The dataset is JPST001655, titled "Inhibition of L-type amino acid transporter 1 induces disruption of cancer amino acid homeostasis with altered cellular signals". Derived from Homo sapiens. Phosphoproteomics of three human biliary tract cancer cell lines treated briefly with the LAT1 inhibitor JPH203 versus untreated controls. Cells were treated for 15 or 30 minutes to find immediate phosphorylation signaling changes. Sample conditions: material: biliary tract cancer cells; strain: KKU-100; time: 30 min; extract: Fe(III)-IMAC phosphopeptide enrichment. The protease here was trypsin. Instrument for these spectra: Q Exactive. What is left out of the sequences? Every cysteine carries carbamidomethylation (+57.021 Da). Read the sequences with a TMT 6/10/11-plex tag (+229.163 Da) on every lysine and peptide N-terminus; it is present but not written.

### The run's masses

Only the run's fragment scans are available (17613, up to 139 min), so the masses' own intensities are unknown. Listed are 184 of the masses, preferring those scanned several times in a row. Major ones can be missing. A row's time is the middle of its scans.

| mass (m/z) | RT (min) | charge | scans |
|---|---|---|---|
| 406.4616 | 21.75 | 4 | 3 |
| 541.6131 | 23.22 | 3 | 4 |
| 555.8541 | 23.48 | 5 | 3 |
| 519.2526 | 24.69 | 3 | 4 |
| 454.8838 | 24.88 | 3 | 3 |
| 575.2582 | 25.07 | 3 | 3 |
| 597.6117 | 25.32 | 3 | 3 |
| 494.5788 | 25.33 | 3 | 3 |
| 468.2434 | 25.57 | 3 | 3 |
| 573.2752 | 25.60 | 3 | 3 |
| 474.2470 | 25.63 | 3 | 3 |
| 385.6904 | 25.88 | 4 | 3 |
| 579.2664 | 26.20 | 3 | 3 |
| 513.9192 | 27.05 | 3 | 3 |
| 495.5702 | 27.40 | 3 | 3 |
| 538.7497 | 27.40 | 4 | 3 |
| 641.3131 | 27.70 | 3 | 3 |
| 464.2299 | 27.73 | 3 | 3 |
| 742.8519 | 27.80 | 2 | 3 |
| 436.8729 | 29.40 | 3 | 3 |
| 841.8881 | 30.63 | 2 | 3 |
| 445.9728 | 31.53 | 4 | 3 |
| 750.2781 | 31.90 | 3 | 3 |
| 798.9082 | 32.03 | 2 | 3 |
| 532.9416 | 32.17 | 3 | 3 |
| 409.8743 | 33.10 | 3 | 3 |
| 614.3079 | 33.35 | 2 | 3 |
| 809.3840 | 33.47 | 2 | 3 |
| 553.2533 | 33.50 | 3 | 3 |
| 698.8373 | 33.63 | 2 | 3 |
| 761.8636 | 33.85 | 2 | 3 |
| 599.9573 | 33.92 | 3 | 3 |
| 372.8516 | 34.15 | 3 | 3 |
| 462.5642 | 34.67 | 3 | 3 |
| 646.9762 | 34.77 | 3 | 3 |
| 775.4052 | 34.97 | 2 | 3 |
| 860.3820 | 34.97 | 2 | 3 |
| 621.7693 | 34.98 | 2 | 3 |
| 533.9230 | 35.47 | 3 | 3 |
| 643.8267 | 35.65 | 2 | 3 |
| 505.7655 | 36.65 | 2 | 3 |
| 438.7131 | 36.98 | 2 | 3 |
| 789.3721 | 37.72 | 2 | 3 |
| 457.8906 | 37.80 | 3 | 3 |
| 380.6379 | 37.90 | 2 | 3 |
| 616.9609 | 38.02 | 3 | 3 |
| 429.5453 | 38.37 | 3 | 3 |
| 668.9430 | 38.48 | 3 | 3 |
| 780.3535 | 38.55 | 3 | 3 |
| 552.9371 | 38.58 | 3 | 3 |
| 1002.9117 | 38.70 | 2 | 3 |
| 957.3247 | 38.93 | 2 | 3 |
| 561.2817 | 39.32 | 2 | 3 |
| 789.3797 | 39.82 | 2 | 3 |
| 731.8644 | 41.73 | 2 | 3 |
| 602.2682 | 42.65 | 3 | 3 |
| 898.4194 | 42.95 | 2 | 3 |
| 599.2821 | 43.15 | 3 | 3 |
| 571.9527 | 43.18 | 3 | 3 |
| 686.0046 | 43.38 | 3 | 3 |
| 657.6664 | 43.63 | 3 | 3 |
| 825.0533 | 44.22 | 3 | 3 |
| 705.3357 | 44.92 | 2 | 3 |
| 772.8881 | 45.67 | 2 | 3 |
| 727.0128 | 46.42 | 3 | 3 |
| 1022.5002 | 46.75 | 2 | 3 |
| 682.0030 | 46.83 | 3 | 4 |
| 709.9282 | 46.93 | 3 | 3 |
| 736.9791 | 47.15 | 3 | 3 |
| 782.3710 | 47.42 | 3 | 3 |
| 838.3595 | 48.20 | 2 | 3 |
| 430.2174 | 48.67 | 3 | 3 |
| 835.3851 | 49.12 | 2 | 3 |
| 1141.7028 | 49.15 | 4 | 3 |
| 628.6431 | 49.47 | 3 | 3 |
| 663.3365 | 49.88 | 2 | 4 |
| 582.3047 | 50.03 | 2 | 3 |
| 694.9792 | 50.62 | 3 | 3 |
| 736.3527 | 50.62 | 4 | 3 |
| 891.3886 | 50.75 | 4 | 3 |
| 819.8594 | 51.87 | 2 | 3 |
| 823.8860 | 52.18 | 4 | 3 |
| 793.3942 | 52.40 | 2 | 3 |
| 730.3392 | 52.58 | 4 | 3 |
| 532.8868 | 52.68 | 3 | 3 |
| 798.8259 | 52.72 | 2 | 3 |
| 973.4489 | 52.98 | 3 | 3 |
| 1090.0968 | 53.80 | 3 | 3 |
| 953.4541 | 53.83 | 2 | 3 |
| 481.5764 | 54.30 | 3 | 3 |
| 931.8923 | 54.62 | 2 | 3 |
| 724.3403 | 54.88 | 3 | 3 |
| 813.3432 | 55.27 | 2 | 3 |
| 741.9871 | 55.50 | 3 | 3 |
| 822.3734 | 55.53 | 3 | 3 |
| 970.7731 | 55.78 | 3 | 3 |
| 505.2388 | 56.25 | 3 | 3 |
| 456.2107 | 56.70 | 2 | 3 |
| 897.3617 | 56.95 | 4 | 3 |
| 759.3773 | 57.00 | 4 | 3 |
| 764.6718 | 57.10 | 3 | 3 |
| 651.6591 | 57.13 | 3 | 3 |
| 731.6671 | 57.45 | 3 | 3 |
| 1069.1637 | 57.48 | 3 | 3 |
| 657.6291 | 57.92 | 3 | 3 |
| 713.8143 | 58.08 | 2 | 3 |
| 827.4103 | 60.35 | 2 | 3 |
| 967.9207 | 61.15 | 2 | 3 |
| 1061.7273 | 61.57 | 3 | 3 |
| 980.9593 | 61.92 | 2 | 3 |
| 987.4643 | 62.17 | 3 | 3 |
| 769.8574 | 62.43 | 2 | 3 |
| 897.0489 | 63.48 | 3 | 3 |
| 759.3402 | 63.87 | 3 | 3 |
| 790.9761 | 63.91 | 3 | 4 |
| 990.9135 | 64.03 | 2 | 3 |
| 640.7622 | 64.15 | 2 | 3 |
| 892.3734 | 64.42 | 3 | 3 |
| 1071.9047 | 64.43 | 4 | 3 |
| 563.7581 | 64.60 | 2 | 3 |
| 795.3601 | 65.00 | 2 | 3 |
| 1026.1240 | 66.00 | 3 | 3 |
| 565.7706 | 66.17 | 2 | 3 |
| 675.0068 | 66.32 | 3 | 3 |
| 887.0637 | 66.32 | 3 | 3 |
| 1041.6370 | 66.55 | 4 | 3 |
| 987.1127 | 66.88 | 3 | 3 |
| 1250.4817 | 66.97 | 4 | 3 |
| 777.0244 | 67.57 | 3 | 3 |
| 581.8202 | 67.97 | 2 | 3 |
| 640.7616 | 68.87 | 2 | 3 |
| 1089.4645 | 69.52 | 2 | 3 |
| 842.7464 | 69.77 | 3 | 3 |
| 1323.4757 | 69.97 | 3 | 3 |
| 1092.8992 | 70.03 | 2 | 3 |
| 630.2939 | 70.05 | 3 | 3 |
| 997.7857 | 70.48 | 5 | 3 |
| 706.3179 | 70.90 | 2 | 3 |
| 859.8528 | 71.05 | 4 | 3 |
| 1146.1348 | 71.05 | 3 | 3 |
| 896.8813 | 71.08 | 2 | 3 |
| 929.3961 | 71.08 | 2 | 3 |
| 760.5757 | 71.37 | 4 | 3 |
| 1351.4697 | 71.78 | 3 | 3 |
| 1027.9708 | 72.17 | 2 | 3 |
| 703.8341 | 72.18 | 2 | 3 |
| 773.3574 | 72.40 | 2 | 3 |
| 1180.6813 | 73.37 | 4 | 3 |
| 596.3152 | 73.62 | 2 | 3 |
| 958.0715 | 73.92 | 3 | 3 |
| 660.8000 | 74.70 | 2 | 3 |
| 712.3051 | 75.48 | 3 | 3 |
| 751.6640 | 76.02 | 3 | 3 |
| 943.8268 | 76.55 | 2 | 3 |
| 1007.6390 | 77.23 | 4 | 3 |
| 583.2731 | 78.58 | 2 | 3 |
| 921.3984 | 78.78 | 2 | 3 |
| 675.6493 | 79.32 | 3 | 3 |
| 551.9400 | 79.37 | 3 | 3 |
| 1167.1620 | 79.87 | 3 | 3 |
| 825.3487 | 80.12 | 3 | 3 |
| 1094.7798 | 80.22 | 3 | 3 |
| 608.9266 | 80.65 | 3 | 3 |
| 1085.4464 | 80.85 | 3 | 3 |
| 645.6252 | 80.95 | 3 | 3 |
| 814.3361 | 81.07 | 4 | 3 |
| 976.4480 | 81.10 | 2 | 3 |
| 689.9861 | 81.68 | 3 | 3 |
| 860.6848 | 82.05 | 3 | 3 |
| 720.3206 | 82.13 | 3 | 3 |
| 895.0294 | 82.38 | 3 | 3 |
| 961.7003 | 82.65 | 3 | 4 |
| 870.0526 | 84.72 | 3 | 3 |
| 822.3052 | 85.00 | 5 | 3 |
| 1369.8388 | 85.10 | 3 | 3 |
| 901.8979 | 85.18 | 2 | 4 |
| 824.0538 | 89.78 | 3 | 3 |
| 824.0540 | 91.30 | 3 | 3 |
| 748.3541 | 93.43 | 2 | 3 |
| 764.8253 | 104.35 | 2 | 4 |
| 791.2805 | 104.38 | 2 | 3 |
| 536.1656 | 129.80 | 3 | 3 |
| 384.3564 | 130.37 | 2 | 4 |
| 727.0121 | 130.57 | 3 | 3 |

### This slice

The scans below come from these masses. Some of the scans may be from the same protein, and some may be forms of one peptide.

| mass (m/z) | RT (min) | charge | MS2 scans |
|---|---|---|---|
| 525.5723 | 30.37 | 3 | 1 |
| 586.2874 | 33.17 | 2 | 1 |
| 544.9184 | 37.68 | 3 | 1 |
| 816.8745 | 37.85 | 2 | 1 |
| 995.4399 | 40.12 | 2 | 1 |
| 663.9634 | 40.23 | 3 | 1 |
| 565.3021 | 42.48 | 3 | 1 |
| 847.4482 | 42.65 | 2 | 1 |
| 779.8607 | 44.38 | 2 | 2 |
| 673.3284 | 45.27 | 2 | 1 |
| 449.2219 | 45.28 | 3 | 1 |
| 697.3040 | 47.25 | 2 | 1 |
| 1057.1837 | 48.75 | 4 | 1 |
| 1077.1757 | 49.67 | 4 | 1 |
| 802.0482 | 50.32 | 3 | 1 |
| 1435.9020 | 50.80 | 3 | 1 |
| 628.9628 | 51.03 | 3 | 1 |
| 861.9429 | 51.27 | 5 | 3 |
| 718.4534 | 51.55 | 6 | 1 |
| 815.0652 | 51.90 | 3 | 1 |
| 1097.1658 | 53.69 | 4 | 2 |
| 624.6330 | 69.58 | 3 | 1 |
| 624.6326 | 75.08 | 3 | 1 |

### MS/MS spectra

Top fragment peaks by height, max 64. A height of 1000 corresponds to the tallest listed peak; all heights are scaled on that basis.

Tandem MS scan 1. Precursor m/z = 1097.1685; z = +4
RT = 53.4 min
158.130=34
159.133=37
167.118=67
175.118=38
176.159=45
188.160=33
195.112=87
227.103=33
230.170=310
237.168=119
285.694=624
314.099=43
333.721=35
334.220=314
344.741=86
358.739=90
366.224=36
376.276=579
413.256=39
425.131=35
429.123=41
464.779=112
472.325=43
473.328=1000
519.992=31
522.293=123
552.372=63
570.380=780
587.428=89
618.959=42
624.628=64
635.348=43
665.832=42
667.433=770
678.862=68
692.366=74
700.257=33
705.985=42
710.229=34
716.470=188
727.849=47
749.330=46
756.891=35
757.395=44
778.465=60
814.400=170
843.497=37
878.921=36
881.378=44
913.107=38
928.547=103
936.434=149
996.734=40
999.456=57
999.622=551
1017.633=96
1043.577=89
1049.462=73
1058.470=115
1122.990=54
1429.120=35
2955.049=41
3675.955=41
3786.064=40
Fragment assignments: 167.118 [PP-CO internal], 195.112 [PP internal], 227.103 [EP internal], 230.170 [cleaved tag], 237.168 [y2++], 285.694 [y3++], 334.220 [y4++], 358.739 [b2++], 376.276 [y1], 464.779 [b4++], 473.328 [y2], 522.293 [b5++], 552.372 [y3-H2O], 570.380 [y3], 587.428 [b1], 667.433 [y4], 692.366 [b8-H3PO4++], 716.470 [b2], 756.891 [b9-H3PO4++], 757.395 [b9-H3PO4++ 13C], 778.465 [y5-H2O], 814.400 [b10-H3PO4++], 878.921 [b11-H3PO4++], 928.547 [b4], 936.434 [b12-H3PO4++], 1043.577 [b5], 1058.470 [b14-H3PO4++], 1122.990 [b15-H3PO4++]
Sequence: KEPDDS(ph)RDEDEDEDES(ph)S(ph)EEDS(ph)EDEEPPPK
Chance of being right: 0.98

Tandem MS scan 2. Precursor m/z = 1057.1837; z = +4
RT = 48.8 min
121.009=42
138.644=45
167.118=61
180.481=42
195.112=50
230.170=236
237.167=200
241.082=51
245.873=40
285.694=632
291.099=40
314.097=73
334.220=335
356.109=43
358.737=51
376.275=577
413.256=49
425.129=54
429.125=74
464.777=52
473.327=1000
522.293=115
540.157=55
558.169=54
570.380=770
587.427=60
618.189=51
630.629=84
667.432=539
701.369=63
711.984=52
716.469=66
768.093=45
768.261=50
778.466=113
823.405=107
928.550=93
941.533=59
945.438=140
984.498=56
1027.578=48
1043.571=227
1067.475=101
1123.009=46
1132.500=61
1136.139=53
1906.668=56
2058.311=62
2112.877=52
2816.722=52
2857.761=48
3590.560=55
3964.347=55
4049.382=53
Fragment assignments: 167.118 [PP-CO internal], 195.112 [PP internal], 230.170 [cleaved tag], 237.167 [y2++], 285.694 [y3++], 334.220 [y4++], 358.737 [b2++], 376.275 [y1], 464.777 [b4++], 473.327 [y2], 522.293 [b5++], 570.380 [y3], 587.427 [b1], 630.629 [b12+++], 667.432 [y4], 701.369 [b8++], 711.984 [b14+++], 716.469 [b2], 778.466 [y5-H2O], 823.405 [b10++], 928.550 [b4], 945.438 [b12++], 1043.571 [b5], 1067.475 [b14++]
Sequence: KEPDDSRDEDEDEDES(ph)S(ph)EEDSEDEEPPPK
Chance of being right: 0.40
Other contenders: KEPDDSRDEDEDEDESS(ph)EEDS(ph)EDEEPPPK (0.25); KEPDDSRDEDEDEDES(ph)SEEDS(ph)EDEEPPPK (0.25)

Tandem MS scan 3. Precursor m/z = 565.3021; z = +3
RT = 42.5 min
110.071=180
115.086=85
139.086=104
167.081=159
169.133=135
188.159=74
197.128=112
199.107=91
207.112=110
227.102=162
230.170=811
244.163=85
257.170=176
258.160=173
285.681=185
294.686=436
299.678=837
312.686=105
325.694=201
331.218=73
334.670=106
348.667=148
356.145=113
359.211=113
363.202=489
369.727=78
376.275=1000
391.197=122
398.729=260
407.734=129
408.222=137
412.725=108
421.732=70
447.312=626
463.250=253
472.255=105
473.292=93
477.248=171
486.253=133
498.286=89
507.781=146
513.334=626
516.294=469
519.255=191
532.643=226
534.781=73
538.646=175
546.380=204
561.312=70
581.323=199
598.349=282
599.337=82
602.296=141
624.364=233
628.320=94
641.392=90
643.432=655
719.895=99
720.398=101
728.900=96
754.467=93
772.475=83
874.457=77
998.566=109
Fragment assignments: 230.170 [cleaved tag], 258.160 [b2++], 299.678 [b3-H3PO4++], 331.218 [a1], 348.667 [b3++], 356.145 [PEE internal], 359.211 [b1], 376.275 [y1], 412.725 [b5-H3PO4++], 447.312 [y2], 477.248 [b6-H3PO4++], 498.286 [b2-NH3], 532.643 [precursor-H3PO4+++], 546.380 [y3], 598.349 [b3-H3PO4], 643.432 [y4], 754.467 [y5-H2O], 772.475 [y5], 998.566 [y7]
Sequence: ERT(ph)PEEPVAK
Chance of being right: 0.99

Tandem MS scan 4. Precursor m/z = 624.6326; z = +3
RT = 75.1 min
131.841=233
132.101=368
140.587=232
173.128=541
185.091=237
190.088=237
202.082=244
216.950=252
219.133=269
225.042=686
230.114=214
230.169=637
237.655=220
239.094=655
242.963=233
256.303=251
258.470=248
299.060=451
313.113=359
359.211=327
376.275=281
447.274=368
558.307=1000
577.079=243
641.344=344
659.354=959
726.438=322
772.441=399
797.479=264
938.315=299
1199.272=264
Fragment assignments: 132.101 [y1], 219.133 [y2], 230.169 [cleaved tag], 359.211 [b1], 558.307 [b3], 641.344 [b4-H2O], 659.354 [b4], 772.441 [b5]
Sequence: EAQTLDS(ph)QIQETSI
Chance of being right: 0.80
Other contenders: EAQTLDSQIQET(ph)SI (0.10)

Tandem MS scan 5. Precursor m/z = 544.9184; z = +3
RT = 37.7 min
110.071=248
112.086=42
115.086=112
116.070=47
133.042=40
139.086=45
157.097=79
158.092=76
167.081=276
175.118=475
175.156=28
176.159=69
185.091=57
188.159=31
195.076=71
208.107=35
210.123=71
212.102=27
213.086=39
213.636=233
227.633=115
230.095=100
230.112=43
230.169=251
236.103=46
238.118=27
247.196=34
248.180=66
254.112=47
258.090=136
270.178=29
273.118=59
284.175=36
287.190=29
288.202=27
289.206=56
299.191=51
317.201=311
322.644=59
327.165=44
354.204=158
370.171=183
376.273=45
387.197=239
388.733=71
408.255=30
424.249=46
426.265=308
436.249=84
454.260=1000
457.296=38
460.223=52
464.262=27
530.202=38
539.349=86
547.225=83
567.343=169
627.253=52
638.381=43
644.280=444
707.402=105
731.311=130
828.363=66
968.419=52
Fragment assignments: 110.071 [immonium H], 112.086 [immonium R-NH3], 133.042 [immonium C(cam)], 157.097 [PS-CO internal], 158.092 [y1-NH3], 167.081 [PS-H2O internal], 175.118 [y1], 185.091 [PS internal], 213.086 [PD internal], 227.633 [b2++], 230.095 [PC-CO internal], 230.169 [cleaved tag], 258.090 [PC internal], 273.118 [y2-NH3], 284.175 [b3++], 289.206 [a1], 317.201 [b1], 322.644 [y5++], 354.204 [b5-H3PO4++], 370.171 [y3-NH3], 387.197 [y3], 426.265 [a2], 436.249 [b2-H2O], 454.260 [b2], 530.202 [y4-NH3], 539.349 [a3], 547.225 [y4], 567.343 [b3], 627.253 [y5-NH3], 638.381 [b4], 644.280 [y5], 707.402 [b5-H3PO4], 731.311 [y6], 828.363 [y7], 968.419 [y9-H3PO4]
Sequence: SHIAS(ph)PSPCPDR
Chance of being right: 0.99

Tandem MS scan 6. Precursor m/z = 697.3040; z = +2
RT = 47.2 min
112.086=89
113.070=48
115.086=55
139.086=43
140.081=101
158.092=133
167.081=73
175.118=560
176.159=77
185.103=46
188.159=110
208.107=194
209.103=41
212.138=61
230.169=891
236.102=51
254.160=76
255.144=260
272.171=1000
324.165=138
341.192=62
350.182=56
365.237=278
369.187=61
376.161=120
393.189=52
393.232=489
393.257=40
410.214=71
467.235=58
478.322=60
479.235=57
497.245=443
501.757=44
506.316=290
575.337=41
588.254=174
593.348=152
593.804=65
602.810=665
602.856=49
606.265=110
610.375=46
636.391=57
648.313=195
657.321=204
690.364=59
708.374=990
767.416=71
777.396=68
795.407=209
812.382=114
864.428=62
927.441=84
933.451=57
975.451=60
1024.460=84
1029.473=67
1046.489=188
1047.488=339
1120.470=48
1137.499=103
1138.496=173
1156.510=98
Fragment assignments: 112.086 [immonium R-NH3], 158.092 [y1-NH3], 175.118 [y1], 230.169 [cleaved tag], 254.160 [y2-H2O], 255.144 [y2-NH3], 272.171 [y2], 341.192 [y3-H3PO4], 365.237 [a1], 393.232 [b1], 478.322 [a2], 506.316 [b2], 575.337 [b3-H2O], 588.254 [y5-H3PO4], 593.348 [b3], 648.313 [precursor-H3PO4++], 690.364 [b4-H2O], 708.374 [b4], 767.416 [a5], 777.396 [b5-H2O], 795.407 [b5], 1024.460 [b7-H3PO4]
Sequence: YLSDSCS(ph)PR
Chance of being right: 0.99

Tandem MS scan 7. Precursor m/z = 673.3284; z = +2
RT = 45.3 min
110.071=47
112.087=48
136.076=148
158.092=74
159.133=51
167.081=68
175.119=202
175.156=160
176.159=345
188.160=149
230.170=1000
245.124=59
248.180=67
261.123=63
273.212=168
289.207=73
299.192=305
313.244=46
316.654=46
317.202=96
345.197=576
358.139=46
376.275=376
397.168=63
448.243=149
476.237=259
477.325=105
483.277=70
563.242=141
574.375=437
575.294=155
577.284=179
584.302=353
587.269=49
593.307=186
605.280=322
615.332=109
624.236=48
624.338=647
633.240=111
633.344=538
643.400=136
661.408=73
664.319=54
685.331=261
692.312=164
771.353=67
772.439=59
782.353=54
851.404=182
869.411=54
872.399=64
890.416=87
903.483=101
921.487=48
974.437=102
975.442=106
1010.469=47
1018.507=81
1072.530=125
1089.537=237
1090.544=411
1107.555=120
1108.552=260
Fragment assignments: 230.170 [cleaved tag], 317.202 [a1], 345.197 [b1], 376.275 [y1], 448.243 [a2], 476.237 [b2], 477.325 [y2], 574.375 [y3], 577.284 [a3], 587.269 [b3-H2O], 605.280 [b3], 624.338 [precursor-H3PO4++], 643.400 [y4-H3PO4], 664.319 [precursor-H2O++], 771.353 [b5-H3PO4], 772.439 [y5-H3PO4], 872.399 [b6-H3PO4], 903.483 [y6-H3PO4]
Sequence: DMES(ph)PTK
Chance of being right: 0.98

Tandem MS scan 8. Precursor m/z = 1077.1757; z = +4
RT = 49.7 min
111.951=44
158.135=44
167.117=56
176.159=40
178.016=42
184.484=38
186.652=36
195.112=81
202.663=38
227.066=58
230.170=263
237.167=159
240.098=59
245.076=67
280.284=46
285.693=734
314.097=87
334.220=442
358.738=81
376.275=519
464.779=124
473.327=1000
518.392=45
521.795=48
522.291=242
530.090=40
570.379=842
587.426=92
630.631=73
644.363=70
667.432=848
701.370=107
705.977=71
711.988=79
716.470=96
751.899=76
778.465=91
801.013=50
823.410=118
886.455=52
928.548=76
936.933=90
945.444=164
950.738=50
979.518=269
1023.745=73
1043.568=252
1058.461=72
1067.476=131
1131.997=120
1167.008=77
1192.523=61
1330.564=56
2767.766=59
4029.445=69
Compared with scan 1, this peptide measures about 79.97 Da lighter. Recurring here: that scan's b5++, y1, y2, y2++, y3, y3++, y4 and y4++.
Fragment assignments: 167.117 [PP-CO internal], 195.112 [PP internal], 227.066 [DE-H2O internal], 230.170 [cleaved tag], 237.167 [y2++], 245.076 [DE internal], 285.693 [y3++], 334.220 [y4++], 358.738 [b2++], 376.275 [y1], 464.779 [b4++], 473.327 [y2], 522.291 [b5++], 570.379 [y3], 587.426 [b1], 630.631 [b12+++], 667.432 [y4], 701.370 [b8++], 711.988 [b14+++], 716.470 [b2], 778.465 [y5-H2O], 823.410 [b10++], 928.548 [b4], 936.933 [b12-NH3++], 945.444 [b12++], 1043.568 [b5], 1058.461 [b14-H2O++], 1067.476 [b14++], 1131.997 [b15++]
Sequence: KEPDDSRDEDEDEDES(ph)S(ph)EEDS(ph)EDEEPPPK
Chance of being right: 0.70

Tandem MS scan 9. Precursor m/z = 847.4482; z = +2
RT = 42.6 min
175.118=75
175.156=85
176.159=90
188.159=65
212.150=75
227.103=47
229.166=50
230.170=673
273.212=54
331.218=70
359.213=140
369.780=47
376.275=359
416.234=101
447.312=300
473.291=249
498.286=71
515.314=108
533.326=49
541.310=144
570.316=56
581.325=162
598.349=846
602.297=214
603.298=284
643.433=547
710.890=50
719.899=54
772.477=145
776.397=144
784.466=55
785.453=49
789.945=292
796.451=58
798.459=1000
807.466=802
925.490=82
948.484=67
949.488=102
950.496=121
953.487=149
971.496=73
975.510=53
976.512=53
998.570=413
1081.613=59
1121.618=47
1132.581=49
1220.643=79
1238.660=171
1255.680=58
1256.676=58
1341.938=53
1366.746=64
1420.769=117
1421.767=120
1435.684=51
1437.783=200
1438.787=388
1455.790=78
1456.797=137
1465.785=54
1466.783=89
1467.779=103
Same neutral mass as scan 3, in a different charge state and at about the same time. Shared peaks include that scan's b1, y1, y2, y4, y5 and y7.
Fragment assignments: 227.103 [PE internal], 230.170 [cleaved tag], 331.218 [a1], 359.213 [b1], 376.275 [y1], 447.312 [y2], 498.286 [b2-NH3], 515.314 [b2], 541.310 [y8-H3PO4++], 598.349 [b3-H3PO4], 643.433 [y4], 772.477 [y5], 798.459 [precursor-H3PO4++], 953.487 [b6-H3PO4], 998.570 [y7], 1081.613 [y8-H3PO4], 1220.643 [b9-H3PO4]
Sequence: ERT(ph)PEEPVAK
Chance of being right: 0.99

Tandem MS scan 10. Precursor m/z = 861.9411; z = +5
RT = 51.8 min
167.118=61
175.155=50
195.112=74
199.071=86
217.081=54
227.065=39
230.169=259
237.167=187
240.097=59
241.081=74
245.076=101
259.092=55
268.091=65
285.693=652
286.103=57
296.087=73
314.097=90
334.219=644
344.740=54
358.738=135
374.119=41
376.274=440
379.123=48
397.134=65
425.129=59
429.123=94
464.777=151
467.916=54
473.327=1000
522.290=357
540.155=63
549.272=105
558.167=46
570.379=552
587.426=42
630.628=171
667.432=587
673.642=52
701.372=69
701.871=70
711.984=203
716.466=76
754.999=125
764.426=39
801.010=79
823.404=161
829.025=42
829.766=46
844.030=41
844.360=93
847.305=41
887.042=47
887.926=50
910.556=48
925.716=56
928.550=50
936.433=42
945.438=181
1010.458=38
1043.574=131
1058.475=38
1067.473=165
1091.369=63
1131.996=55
Against scan 1, the neutral mass is about 79.98 Da lighter. The peaks in common include scan 1's b5++, y1, y2, y2++, y3, y3++, y4 and y4++.
Fragment assignments: 167.118 [PP-CO internal], 195.112 [PP internal], 217.081 [DE-CO internal], 227.065 [DE-H2O internal], 230.169 [cleaved tag], 237.167 [y2++], 241.081 [EE-H2O internal], 245.076 [DE internal], 259.092 [EE internal], 285.693 [y3++], 334.219 [y4++], 358.738 [b2++], 374.119 [EDE internal], 376.274 [y1], 464.777 [b4++], 467.916 [b8+++], 473.327 [y2], 522.290 [b5++], 549.272 [b10+++], 570.379 [y3], 587.426 [b1], 630.628 [b12+++], 667.432 [y4], 673.642 [b13+++], 701.372 [b8++], 701.871 [b8++ 13C], 711.984 [b14+++], 716.466 [b2], 754.999 [b15+++], 823.404 [b10++], 887.926 [b11++], 928.550 [b4], 936.433 [b12-H2O++], 945.438 [b12++], 1043.574 [b5], 1058.475 [b14-H2O++], 1067.473 [b14++], 1131.996 [b15++]
Sequence: KEPDDSRDEDEDEDES(ph)S(ph)EEDS(ph)EDEEPPPK
Chance of being right: 0.80

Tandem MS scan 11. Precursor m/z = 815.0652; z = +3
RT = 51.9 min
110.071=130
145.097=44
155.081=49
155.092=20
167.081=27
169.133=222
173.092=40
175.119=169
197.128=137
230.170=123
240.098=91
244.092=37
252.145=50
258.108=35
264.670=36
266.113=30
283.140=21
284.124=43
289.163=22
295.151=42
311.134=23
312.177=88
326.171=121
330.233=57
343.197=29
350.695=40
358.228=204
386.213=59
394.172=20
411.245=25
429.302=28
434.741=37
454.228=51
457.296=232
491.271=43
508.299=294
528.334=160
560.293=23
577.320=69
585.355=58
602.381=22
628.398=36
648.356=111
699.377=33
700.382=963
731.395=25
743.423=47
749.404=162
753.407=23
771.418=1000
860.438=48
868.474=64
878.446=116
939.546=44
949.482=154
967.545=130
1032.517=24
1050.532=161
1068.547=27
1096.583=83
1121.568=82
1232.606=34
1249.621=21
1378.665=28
Fragment assignments: 110.071 [immonium H], 145.097 [AT-CO internal], 155.081 [AT-H2O internal], 169.133 [PV-CO internal], 173.092 [AT internal], 175.119 [y1], 197.128 [PV internal], 230.170 [cleaved tag], 240.098 [EQ-H2O internal], 244.092 [AGD internal], 258.108 [EQ internal], 284.124 [DAP internal], 289.163 [y5-H3PO4++], 295.151 [y2-NH3], 312.177 [y2], 326.171 [PVE internal], 330.233 [a1], 358.228 [b1], 411.245 [y3], 429.302 [a2], 454.228 [PVEQ internal], 457.296 [b2], 491.271 [y4-NH3], 508.299 [y4], 528.334 [b3], 577.320 [y5-H3PO4], 585.355 [b4], 648.356 [y6-H3PO4], 700.382 [b5], 743.423 [a6], 749.404 [y7-H3PO4], 753.407 [b6-H2O], 771.418 [b6], 868.474 [b7], 878.446 [y8-H3PO4], 939.546 [a8], 949.482 [y9-H3PO4], 967.545 [b8], 1050.532 [y10-H3PO4], 1096.583 [b9], 1121.568 [y11-H3PO4], 1249.621 [y12-H3PO4], 1378.665 [y13-H3PO4]
Sequence: QVAGDAPVEQATAETAS(ph)PVHR
Chance of being right: 0.99

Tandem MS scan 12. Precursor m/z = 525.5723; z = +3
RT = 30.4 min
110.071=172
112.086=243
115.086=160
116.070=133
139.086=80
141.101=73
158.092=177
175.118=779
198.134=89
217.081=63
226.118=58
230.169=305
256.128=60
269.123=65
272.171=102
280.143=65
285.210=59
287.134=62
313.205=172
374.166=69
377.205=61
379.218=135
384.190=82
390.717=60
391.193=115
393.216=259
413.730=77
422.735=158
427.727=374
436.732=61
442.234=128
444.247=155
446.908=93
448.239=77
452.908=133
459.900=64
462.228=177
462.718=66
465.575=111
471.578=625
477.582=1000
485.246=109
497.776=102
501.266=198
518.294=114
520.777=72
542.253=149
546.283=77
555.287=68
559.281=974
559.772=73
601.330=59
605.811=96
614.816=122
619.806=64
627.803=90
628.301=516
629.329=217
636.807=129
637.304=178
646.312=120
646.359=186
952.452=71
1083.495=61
Fragment assignments: 112.086 [immonium R-NH3], 158.092 [y1-NH3], 175.118 [y1], 230.169 [cleaved tag], 256.128 [PAS internal], 280.143 [y5++], 287.134 [y2-NH3], 374.166 [y3-NH3], 377.205 [b1], 391.193 [y3], 444.247 [b2-CH4SO], 462.228 [y4], 485.246 [y9-H3PO4++], 501.266 [b3-CH4SO], 542.253 [y5-NH3], 559.281 [y5], 628.301 [y6-H3PO4], 629.329 [b4-CH4SO]
Sequence: M(ox)MGQRS(ph)PASER
Chance of being right: 0.95

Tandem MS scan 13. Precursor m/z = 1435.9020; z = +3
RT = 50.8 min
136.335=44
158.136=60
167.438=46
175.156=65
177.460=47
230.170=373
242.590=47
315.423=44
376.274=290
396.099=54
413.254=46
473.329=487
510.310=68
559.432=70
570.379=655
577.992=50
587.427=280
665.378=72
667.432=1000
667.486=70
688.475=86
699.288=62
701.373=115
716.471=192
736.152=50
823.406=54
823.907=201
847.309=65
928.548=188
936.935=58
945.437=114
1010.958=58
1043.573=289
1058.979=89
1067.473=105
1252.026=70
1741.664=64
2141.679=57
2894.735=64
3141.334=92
Relative to scan 1, this peptide measures about 79.96 Da lighter. Shared peaks include scan 1's b1, b2, b4, b5, y1, y2, y3 and y4.
Fragment assignments: 230.170 [cleaved tag], 376.274 [y1], 473.329 [y2], 559.432 [a1], 570.379 [y3], 587.427 [b1], 667.432 [y4], 688.475 [a2], 701.373 [b8++], 716.471 [b2], 823.406 [b10++], 928.548 [b4], 936.935 [b12-NH3++], 945.437 [b12++], 1043.573 [b5], 1067.473 [b14++]
Sequence: KEPDDSRDEDEDEDES(ph)S(ph)EEDS(ph)EDEEPPPK
Chance of being right: 0.70

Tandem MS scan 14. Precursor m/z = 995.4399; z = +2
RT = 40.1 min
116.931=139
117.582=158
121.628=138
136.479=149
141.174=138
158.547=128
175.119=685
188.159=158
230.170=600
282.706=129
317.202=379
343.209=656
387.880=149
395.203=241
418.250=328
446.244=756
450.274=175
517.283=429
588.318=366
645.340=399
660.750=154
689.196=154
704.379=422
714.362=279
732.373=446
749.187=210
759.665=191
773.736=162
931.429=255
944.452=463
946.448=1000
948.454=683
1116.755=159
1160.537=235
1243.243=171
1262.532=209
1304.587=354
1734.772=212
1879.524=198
Fragment assignments: 175.119 [y1], 230.170 [cleaved tag], 317.202 [b1], 343.209 [y3], 418.250 [a2], 446.244 [b2], 517.283 [b3], 588.318 [b4], 645.340 [b5], 704.379 [a6], 714.362 [b6-H2O], 732.373 [b6], 944.452 [b8], 946.448 [precursor-H3PO4++], 948.454 [y9-H3PO4], 1160.537 [y11-H3PO4], 1304.587 [y13-H3PO4]
Sequence: SEAAGSPDQGSTYS(ph)PAR
Chance of being right: 0.75
Other contenders: SEAAGSPDQGS(ph)TYSPAR (0.15); SEAAGSPDQGST(ph)YSPAR (0.05)

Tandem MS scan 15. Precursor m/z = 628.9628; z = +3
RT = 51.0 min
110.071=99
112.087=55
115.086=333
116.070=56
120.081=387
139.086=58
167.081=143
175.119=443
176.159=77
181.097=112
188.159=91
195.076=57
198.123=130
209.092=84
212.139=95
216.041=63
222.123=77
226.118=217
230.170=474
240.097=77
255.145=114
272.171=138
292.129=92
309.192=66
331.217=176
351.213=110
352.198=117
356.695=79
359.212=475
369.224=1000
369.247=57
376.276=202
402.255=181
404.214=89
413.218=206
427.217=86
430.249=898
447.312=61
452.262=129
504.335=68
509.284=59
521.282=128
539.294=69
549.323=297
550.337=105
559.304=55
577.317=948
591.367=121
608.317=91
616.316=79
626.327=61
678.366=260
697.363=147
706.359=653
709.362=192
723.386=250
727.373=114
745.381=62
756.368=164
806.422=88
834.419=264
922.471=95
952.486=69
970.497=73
Fragment assignments: 112.087 [immonium R-NH3], 120.081 [immonium F], 175.119 [y1], 198.123 [QP-CO internal], 226.118 [QP internal], 230.170 [cleaved tag], 255.145 [y2-NH3], 272.171 [y2], 331.217 [a1], 351.213 [y3-H2O], 352.198 [y3-NH3], 359.212 [b1], 369.224 [y3], 402.255 [a2], 430.249 [b2], 452.262 [y4-H3PO4], 539.294 [y5-H3PO4], 549.323 [a3], 559.304 [b3-H2O], 577.317 [b3], 626.327 [y6-H3PO4], 678.366 [a4], 706.359 [b4], 727.373 [y7-H3PO4], 806.422 [a5], 834.419 [b5], 952.486 [y9-H3PO4]
Sequence: EAFEQPQTSST(ph)PPR isolated at M+1
Chance of being right: 0.90
Other contenders: EAFEQPQTSS(ph)TPPR isolated at M+1 (0.05)

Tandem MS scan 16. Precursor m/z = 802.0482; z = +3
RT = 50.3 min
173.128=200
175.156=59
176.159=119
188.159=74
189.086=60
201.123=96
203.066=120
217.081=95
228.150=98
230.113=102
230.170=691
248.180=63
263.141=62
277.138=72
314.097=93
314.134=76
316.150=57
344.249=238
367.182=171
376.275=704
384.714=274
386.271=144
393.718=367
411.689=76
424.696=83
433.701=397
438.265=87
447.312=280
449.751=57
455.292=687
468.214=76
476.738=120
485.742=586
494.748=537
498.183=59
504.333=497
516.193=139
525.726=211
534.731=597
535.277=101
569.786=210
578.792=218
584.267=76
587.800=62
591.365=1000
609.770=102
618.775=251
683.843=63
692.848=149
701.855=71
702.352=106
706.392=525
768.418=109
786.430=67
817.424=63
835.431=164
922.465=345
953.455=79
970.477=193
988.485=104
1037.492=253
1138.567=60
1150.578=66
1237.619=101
Fragment assignments: 173.128 [SL-CO internal], 189.086 [TD-CO internal], 201.123 [SL internal], 203.066 [DS internal], 217.081 [TD internal], 228.150 [b2-H3PO4++], 230.170 [cleaved tag], 277.138 [b2++], 314.134 [PTD internal], 316.150 [SLD internal], 367.182 [b4-H2O++], 376.275 [y1], 384.714 [b5-H3PO4++], 386.271 [b1], 424.696 [b5-H2O++], 433.701 [b5++], 447.312 [y2], 455.292 [b2-H3PO4], 468.214 [b6-H2O++], 485.742 [b7-H3PO4++], 504.333 [y3], 516.193 [PTDSD internal], 525.726 [b7-H2O++], 534.731 [b7++], 535.277 [b8-H3PO4++], 578.792 [b9-H3PO4++], 584.267 [b8++], 591.365 [y4], 618.775 [b9-H2O++], 692.848 [b11-H3PO4++], 706.392 [y5], 768.418 [b5-H3PO4], 817.424 [y6-H2O], 835.431 [y6], 922.465 [y7], 970.477 [b7-H3PO4], 1037.492 [y8], 1150.578 [y9], 1237.619 [y10]
Sequence: RS(ph)PTDSDVSLDSEDSGAK
Chance of being right: 0.95

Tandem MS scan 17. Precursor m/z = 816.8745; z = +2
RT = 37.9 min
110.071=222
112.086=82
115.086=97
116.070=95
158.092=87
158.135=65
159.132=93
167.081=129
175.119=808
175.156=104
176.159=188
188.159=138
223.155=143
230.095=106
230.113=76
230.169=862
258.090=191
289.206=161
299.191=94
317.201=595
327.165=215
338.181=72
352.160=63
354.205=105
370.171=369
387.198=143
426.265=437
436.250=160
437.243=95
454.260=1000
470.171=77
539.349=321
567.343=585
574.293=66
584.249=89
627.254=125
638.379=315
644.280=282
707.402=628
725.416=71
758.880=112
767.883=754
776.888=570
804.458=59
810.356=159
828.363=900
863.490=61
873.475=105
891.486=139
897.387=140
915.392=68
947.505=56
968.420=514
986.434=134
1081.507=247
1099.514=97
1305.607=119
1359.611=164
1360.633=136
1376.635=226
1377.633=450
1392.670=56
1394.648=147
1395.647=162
The same neutral mass as scan 5, at another charge and at about the same time. The peaks in common include scan 5's b1, b2, b3, b4, y1, y3, y5 and y7.
Fragment assignments: 110.071 [immonium H], 112.086 [immonium R-NH3], 158.092 [y1-NH3], 175.119 [y1], 230.095 [PC-CO internal], 230.169 [cleaved tag], 258.090 [PC internal], 289.206 [a1], 317.201 [b1], 370.171 [y3-NH3], 387.198 [y3], 426.265 [a2], 436.250 [b2-H2O], 454.260 [b2], 470.171 [PCPD internal], 539.349 [a3], 567.343 [b3], 627.254 [y5-NH3], 638.379 [b4], 644.280 [y5], 707.402 [b5-H3PO4], 767.883 [precursor-H3PO4++], 804.458 [b6-H3PO4], 810.356 [y7-H2O], 828.363 [y7], 891.486 [b7-H3PO4], 897.387 [y8-H3PO4], 968.420 [y9-H3PO4], 1081.507 [y10-H3PO4]
Sequence: SHIAS(ph)PSPCPDR
Chance of being right: 0.95
Other contenders: SHIASPS(ph)PCPDR (0.05)

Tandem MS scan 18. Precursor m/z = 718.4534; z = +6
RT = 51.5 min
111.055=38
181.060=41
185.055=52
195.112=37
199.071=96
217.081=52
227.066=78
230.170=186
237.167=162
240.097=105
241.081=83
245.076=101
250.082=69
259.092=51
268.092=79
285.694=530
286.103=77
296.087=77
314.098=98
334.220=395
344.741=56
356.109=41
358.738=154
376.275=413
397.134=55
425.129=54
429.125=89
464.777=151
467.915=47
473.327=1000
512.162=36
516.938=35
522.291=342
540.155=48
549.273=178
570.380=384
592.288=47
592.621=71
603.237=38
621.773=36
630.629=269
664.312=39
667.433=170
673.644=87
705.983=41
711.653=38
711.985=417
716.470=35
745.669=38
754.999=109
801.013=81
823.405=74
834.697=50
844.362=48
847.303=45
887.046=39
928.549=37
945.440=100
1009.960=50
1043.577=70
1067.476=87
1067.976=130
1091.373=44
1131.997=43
Compared with scan 1, this peptide measures about 79.97 Da lighter. The peaks in common include scan 1's b5++, y1, y2, y2++, y3, y3++, y4 and y4++.
Fragment assignments: 195.112 [PP internal], 217.081 [DE-CO internal], 227.066 [DE-H2O internal], 230.170 [cleaved tag], 237.167 [y2++], 241.081 [EE-H2O internal], 245.076 [DE internal], 259.092 [EE internal], 285.694 [y3++], 334.220 [y4++], 358.738 [b2++], 376.275 [y1], 464.777 [b4++], 467.915 [b8+++], 473.327 [y2], 522.291 [b5++], 549.273 [b10+++], 570.380 [y3], 592.288 [b11+++], 592.621 [b11+++ 13C], 630.629 [b12+++], 667.433 [y4], 673.644 [b13+++], 711.985 [b14+++], 716.470 [b2], 754.999 [b15+++], 823.405 [b10++], 928.549 [b4], 945.440 [b12++], 1009.960 [b13++], 1043.577 [b5], 1067.476 [b14++], 1067.976 [b14++ 13C], 1131.997 [b15++]
Sequence: KEPDDSRDEDEDEDES(ph)S(ph)EEDS(ph)EDEEPPPK
Chance of being right: 0.80

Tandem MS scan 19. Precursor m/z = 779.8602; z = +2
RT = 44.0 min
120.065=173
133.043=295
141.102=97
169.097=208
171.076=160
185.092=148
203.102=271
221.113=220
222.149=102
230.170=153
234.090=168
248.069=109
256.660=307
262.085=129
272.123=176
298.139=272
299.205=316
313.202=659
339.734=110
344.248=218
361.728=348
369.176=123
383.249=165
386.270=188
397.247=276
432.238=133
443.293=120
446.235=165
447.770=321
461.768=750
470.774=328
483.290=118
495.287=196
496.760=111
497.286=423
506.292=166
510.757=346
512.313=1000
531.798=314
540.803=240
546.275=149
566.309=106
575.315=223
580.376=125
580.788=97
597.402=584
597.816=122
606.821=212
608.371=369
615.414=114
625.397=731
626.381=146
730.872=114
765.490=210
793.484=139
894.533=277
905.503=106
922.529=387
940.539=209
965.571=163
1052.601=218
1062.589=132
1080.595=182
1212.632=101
Fragment assignments: 120.065 [y1], 133.043 [immonium C(cam)], 203.102 [y2-H2O], 221.113 [y2], 230.170 [cleaved tag], 272.123 [AEA internal], 298.139 [PAE internal], 369.176 [PAEA internal], 386.270 [b1], 397.247 [b6-H3PO4++], 443.293 [b2], 446.235 [b6++], 461.768 [b7-H3PO4++], 497.286 [b8-H3PO4++], 510.757 [b7++], 512.313 [b3-H3PO4], 540.803 [b9-H3PO4++], 546.275 [b8++], 580.788 [b9-H2O++], 625.397 [b4-H3PO4], 730.872 [precursor-H3PO4++], 793.484 [b6-H3PO4], 922.529 [b7-H3PO4], 1080.595 [b9-H3PO4]
Sequence: RGS(ph)LPAEASCTT
Chance of being right: 0.99

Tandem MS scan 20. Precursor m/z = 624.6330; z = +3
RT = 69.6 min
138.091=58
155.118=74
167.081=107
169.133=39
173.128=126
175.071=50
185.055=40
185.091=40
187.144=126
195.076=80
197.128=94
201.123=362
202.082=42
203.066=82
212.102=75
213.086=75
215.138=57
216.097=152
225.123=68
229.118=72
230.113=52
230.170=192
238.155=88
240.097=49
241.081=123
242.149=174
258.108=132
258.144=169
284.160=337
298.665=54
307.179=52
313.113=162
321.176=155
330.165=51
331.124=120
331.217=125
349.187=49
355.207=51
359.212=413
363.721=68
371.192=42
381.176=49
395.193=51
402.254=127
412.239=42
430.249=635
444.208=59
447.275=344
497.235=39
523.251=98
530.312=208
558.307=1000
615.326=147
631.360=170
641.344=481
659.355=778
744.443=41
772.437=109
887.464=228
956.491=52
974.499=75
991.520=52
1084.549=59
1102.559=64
Fragment assignments: 175.071 [DS-CO internal], 185.055 [DS-H2O internal], 187.144 [TL-CO internal], 197.128 [TL-H2O internal], 201.123 [y2-H3PO4], 203.066 [DS internal], 212.102 [QT-H2O internal], 215.138 [TL internal], 216.097 [SQ internal], 229.118 [LD internal], 230.113 [QT internal], 230.170 [cleaved tag], 240.097 [QE-H2O internal], 242.149 [QI internal], 258.108 [QE internal], 313.113 [DSQ-H2O internal], 330.165 [TLD internal], 331.124 [DSQ internal], 331.217 [a1], 359.212 [b1], 371.192 [IQE internal], 402.254 [a2], 412.239 [b2-H2O], 430.249 [b2], 444.208 [LDSQ internal], 530.312 [a3], 558.307 [b3], 631.360 [a4], 641.344 [b4-H2O], 659.355 [b4], 744.443 [a5], 772.437 [b5], 887.464 [b6], 956.491 [b7-H2O], 974.499 [b7], 1084.549 [b8-H2O], 1102.559 [b8]
Sequence: EAQTLDSQIQETS(ph)I
Chance of being right: 0.90
Other contenders: EAQTLDSQIQET(ph)SI (0.10)

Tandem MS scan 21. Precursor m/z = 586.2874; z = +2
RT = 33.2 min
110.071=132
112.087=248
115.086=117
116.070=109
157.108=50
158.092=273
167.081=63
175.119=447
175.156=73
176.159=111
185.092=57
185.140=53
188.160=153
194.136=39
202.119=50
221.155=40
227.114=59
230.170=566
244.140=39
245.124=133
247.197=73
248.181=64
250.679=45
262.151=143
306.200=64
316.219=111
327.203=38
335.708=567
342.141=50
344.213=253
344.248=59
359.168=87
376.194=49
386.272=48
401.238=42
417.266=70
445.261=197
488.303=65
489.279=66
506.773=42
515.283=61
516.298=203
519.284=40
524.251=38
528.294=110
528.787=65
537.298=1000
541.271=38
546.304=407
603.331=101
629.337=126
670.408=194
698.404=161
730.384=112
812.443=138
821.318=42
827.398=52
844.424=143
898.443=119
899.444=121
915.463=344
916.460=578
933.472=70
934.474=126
Fragment assignments: 112.087 [immonium R-NH3], 157.108 [y1-H2O], 158.092 [y1-NH3], 175.119 [y1], 230.170 [cleaved tag], 244.140 [y2-H2O], 245.124 [y2-NH3], 262.151 [y2], 316.219 [a1], 344.213 [b1], 359.168 [y3-NH3], 376.194 [y3], 417.266 [a2], 445.261 [b2], 488.303 [a3], 489.279 [y4], 516.298 [b3], 537.298 [precursor-H3PO4++], 629.337 [y6-H3PO4], 698.404 [b5-H3PO4], 730.384 [y7-H3PO4], 812.443 [b6-H3PO4]
Sequence: NTAS(ph)LNSR
Chance of being right: 0.99

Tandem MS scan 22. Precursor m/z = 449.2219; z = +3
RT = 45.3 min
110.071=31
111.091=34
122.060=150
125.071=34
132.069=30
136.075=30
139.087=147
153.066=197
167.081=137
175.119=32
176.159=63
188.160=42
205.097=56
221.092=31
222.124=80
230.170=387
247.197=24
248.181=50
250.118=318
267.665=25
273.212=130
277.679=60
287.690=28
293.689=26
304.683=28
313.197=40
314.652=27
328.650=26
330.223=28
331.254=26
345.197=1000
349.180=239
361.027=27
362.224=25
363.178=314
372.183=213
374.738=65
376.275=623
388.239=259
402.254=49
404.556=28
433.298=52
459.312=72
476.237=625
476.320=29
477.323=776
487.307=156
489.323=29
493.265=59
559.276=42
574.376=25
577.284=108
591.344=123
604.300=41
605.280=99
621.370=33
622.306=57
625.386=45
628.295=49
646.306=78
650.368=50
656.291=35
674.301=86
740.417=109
The same neutral mass as scan 7, in a different charge state and at about the same time. The peaks in common include that scan's b1, b2, b3, y1, y2 and y3.
Fragment assignments: 230.170 [cleaved tag], 287.690 [y3++], 345.197 [b1], 376.275 [y1], 459.312 [y2-H2O], 476.237 [b2], 477.323 [y2], 574.376 [y3], 577.284 [a3], 605.280 [b3], 674.301 [b4-H3PO4]
Sequence: DMES(ph)PTK
Chance of being right: 0.99

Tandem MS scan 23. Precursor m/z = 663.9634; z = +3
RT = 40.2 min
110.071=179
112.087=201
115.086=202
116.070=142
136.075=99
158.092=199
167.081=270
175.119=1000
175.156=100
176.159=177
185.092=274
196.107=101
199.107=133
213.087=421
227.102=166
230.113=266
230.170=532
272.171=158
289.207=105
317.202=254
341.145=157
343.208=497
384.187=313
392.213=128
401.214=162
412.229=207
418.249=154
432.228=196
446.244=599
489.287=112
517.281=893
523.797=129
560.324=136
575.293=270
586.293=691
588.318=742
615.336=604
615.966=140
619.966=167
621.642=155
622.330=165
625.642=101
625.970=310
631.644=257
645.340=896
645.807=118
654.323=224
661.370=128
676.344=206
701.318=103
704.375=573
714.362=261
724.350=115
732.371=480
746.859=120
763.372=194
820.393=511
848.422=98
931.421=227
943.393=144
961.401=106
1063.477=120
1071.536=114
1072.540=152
Fragment assignments: 112.087 [immonium R-NH3], 136.075 [immonium Y], 158.092 [y1-NH3], 167.081 [SP-H2O internal], 175.119 [y1], 185.092 [SP internal], 213.087 [PD internal], 230.170 [cleaved tag], 289.207 [a1], 317.202 [b1], 341.145 [PDQ internal], 343.208 [y3], 412.229 [y4-H3PO4], 418.249 [a2], 446.244 [b2], 489.287 [a3], 517.281 [b3], 560.324 [a4], 575.293 [y5-H3PO4], 588.318 [b4], 645.340 [b5], 676.344 [y6-H3PO4], 704.375 [a6], 714.362 [b6-H2O], 732.371 [b6], 763.372 [y7-H3PO4], 820.393 [y8-H3PO4], 1063.477 [y10-H3PO4]
Sequence: SEAAGSPDQGSTYS(ph)PAR
Chance of being right: 0.99

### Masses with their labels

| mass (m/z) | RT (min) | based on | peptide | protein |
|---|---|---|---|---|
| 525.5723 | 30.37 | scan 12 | M(ox)MGQRS(ph)PASER | SYNPO (or a close relative) |
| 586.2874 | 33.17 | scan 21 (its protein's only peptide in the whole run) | NTAS(ph)LNSR | KRIT1 (rests on one peptide) |
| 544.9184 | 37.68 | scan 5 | SHIAS(ph)PSPCPDR | OFD1 |
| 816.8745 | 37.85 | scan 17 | SHIAS(ph)PSPCPDR (site uncertain) | OFD1 |
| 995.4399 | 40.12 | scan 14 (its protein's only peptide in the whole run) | SEAAGSPDQGSTYS(ph)PAR (site uncertain) | CLCC1 (rests on one peptide) |
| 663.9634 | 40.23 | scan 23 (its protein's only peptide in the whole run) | SEAAGSPDQGSTYS(ph)PAR | CLCC1 (rests on one peptide) |
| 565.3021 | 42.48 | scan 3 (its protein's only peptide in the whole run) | ERT(ph)PEEPVAK | ZNF512B (rests on one peptide) |
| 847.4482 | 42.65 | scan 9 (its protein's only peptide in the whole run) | ERT(ph)PEEPVAK | ZNF512B (rests on one peptide) |
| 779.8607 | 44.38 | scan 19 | RGS(ph)LPAEASCTT | SYNPO |
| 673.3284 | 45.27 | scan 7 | DMES(ph)PTK | MAP4 |
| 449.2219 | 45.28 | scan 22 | DMES(ph)PTK | MAP4 |
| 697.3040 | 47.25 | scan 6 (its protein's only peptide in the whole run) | YLSDSCS(ph)PR | COG7 (rests on one peptide) |
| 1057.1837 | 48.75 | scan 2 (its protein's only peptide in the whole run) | KEPDDSRDEDEDEDES(ph)S(ph)EEDSEDEEPPPK (site uncertain) | HP1BP3 (rests on one peptide) |
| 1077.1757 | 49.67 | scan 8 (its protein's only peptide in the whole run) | KEPDDSRDEDEDEDES(ph)S(ph)EEDS(ph)EDEEPPPK (uncertain) | HP1BP3, if the peptide is right (rests on one peptide) |
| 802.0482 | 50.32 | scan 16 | RS(ph)PTDSDVSLDSEDSGAK | SYNPO |
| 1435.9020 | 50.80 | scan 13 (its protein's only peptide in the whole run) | KEPDDSRDEDEDEDES(ph)S(ph)EEDS(ph)EDEEPPPK (uncertain) | HP1BP3, if the peptide is right (rests on one peptide) |
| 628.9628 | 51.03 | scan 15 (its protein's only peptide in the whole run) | EAFEQPQTSST(ph)PPR isolated at M+1 (site uncertain) | MAP2K6 (rests on one peptide) |
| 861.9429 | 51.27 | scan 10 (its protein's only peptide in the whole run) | KEPDDSRDEDEDEDES(ph)S(ph)EEDS(ph)EDEEPPPK (uncertain) | HP1BP3, if the peptide is right (rests on one peptide) |
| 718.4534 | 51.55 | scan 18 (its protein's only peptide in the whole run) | KEPDDSRDEDEDEDES(ph)S(ph)EEDS(ph)EDEEPPPK (uncertain) | HP1BP3, if the peptide is right (rests on one peptide) |
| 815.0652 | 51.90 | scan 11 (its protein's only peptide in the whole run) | QVAGDAPVEQATAETAS(ph)PVHR | RREB1 (rests on one peptide) |
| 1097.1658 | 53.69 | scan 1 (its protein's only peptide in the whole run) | KEPDDS(ph)RDEDEDEDES(ph)S(ph)EEDS(ph)EDEEPPPK | HP1BP3 (rests on one peptide) |
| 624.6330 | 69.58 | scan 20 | EAQTLDSQIQETS(ph)I (site uncertain) | MAP4 |
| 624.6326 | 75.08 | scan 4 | EAQTLDS(ph)QIQETSI (site uncertain) | MAP4 |

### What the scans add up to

- Scans 4, 7, 20 and 22: 2 peptides of Microtubule-associated protein 4 (MAP4, P27816). These scans cover residues 277-283 and 1139-1152 of its 1152 residues.
- Scans 12, 16 and 19: 3 peptides of Isoform 2 of Synaptopodin (SYNPO, Q8N3V7-2). These scans cover residues 299-309, 853-870 and 892-903 of its 903 residues. 1 of the peptides could also come from a close relative.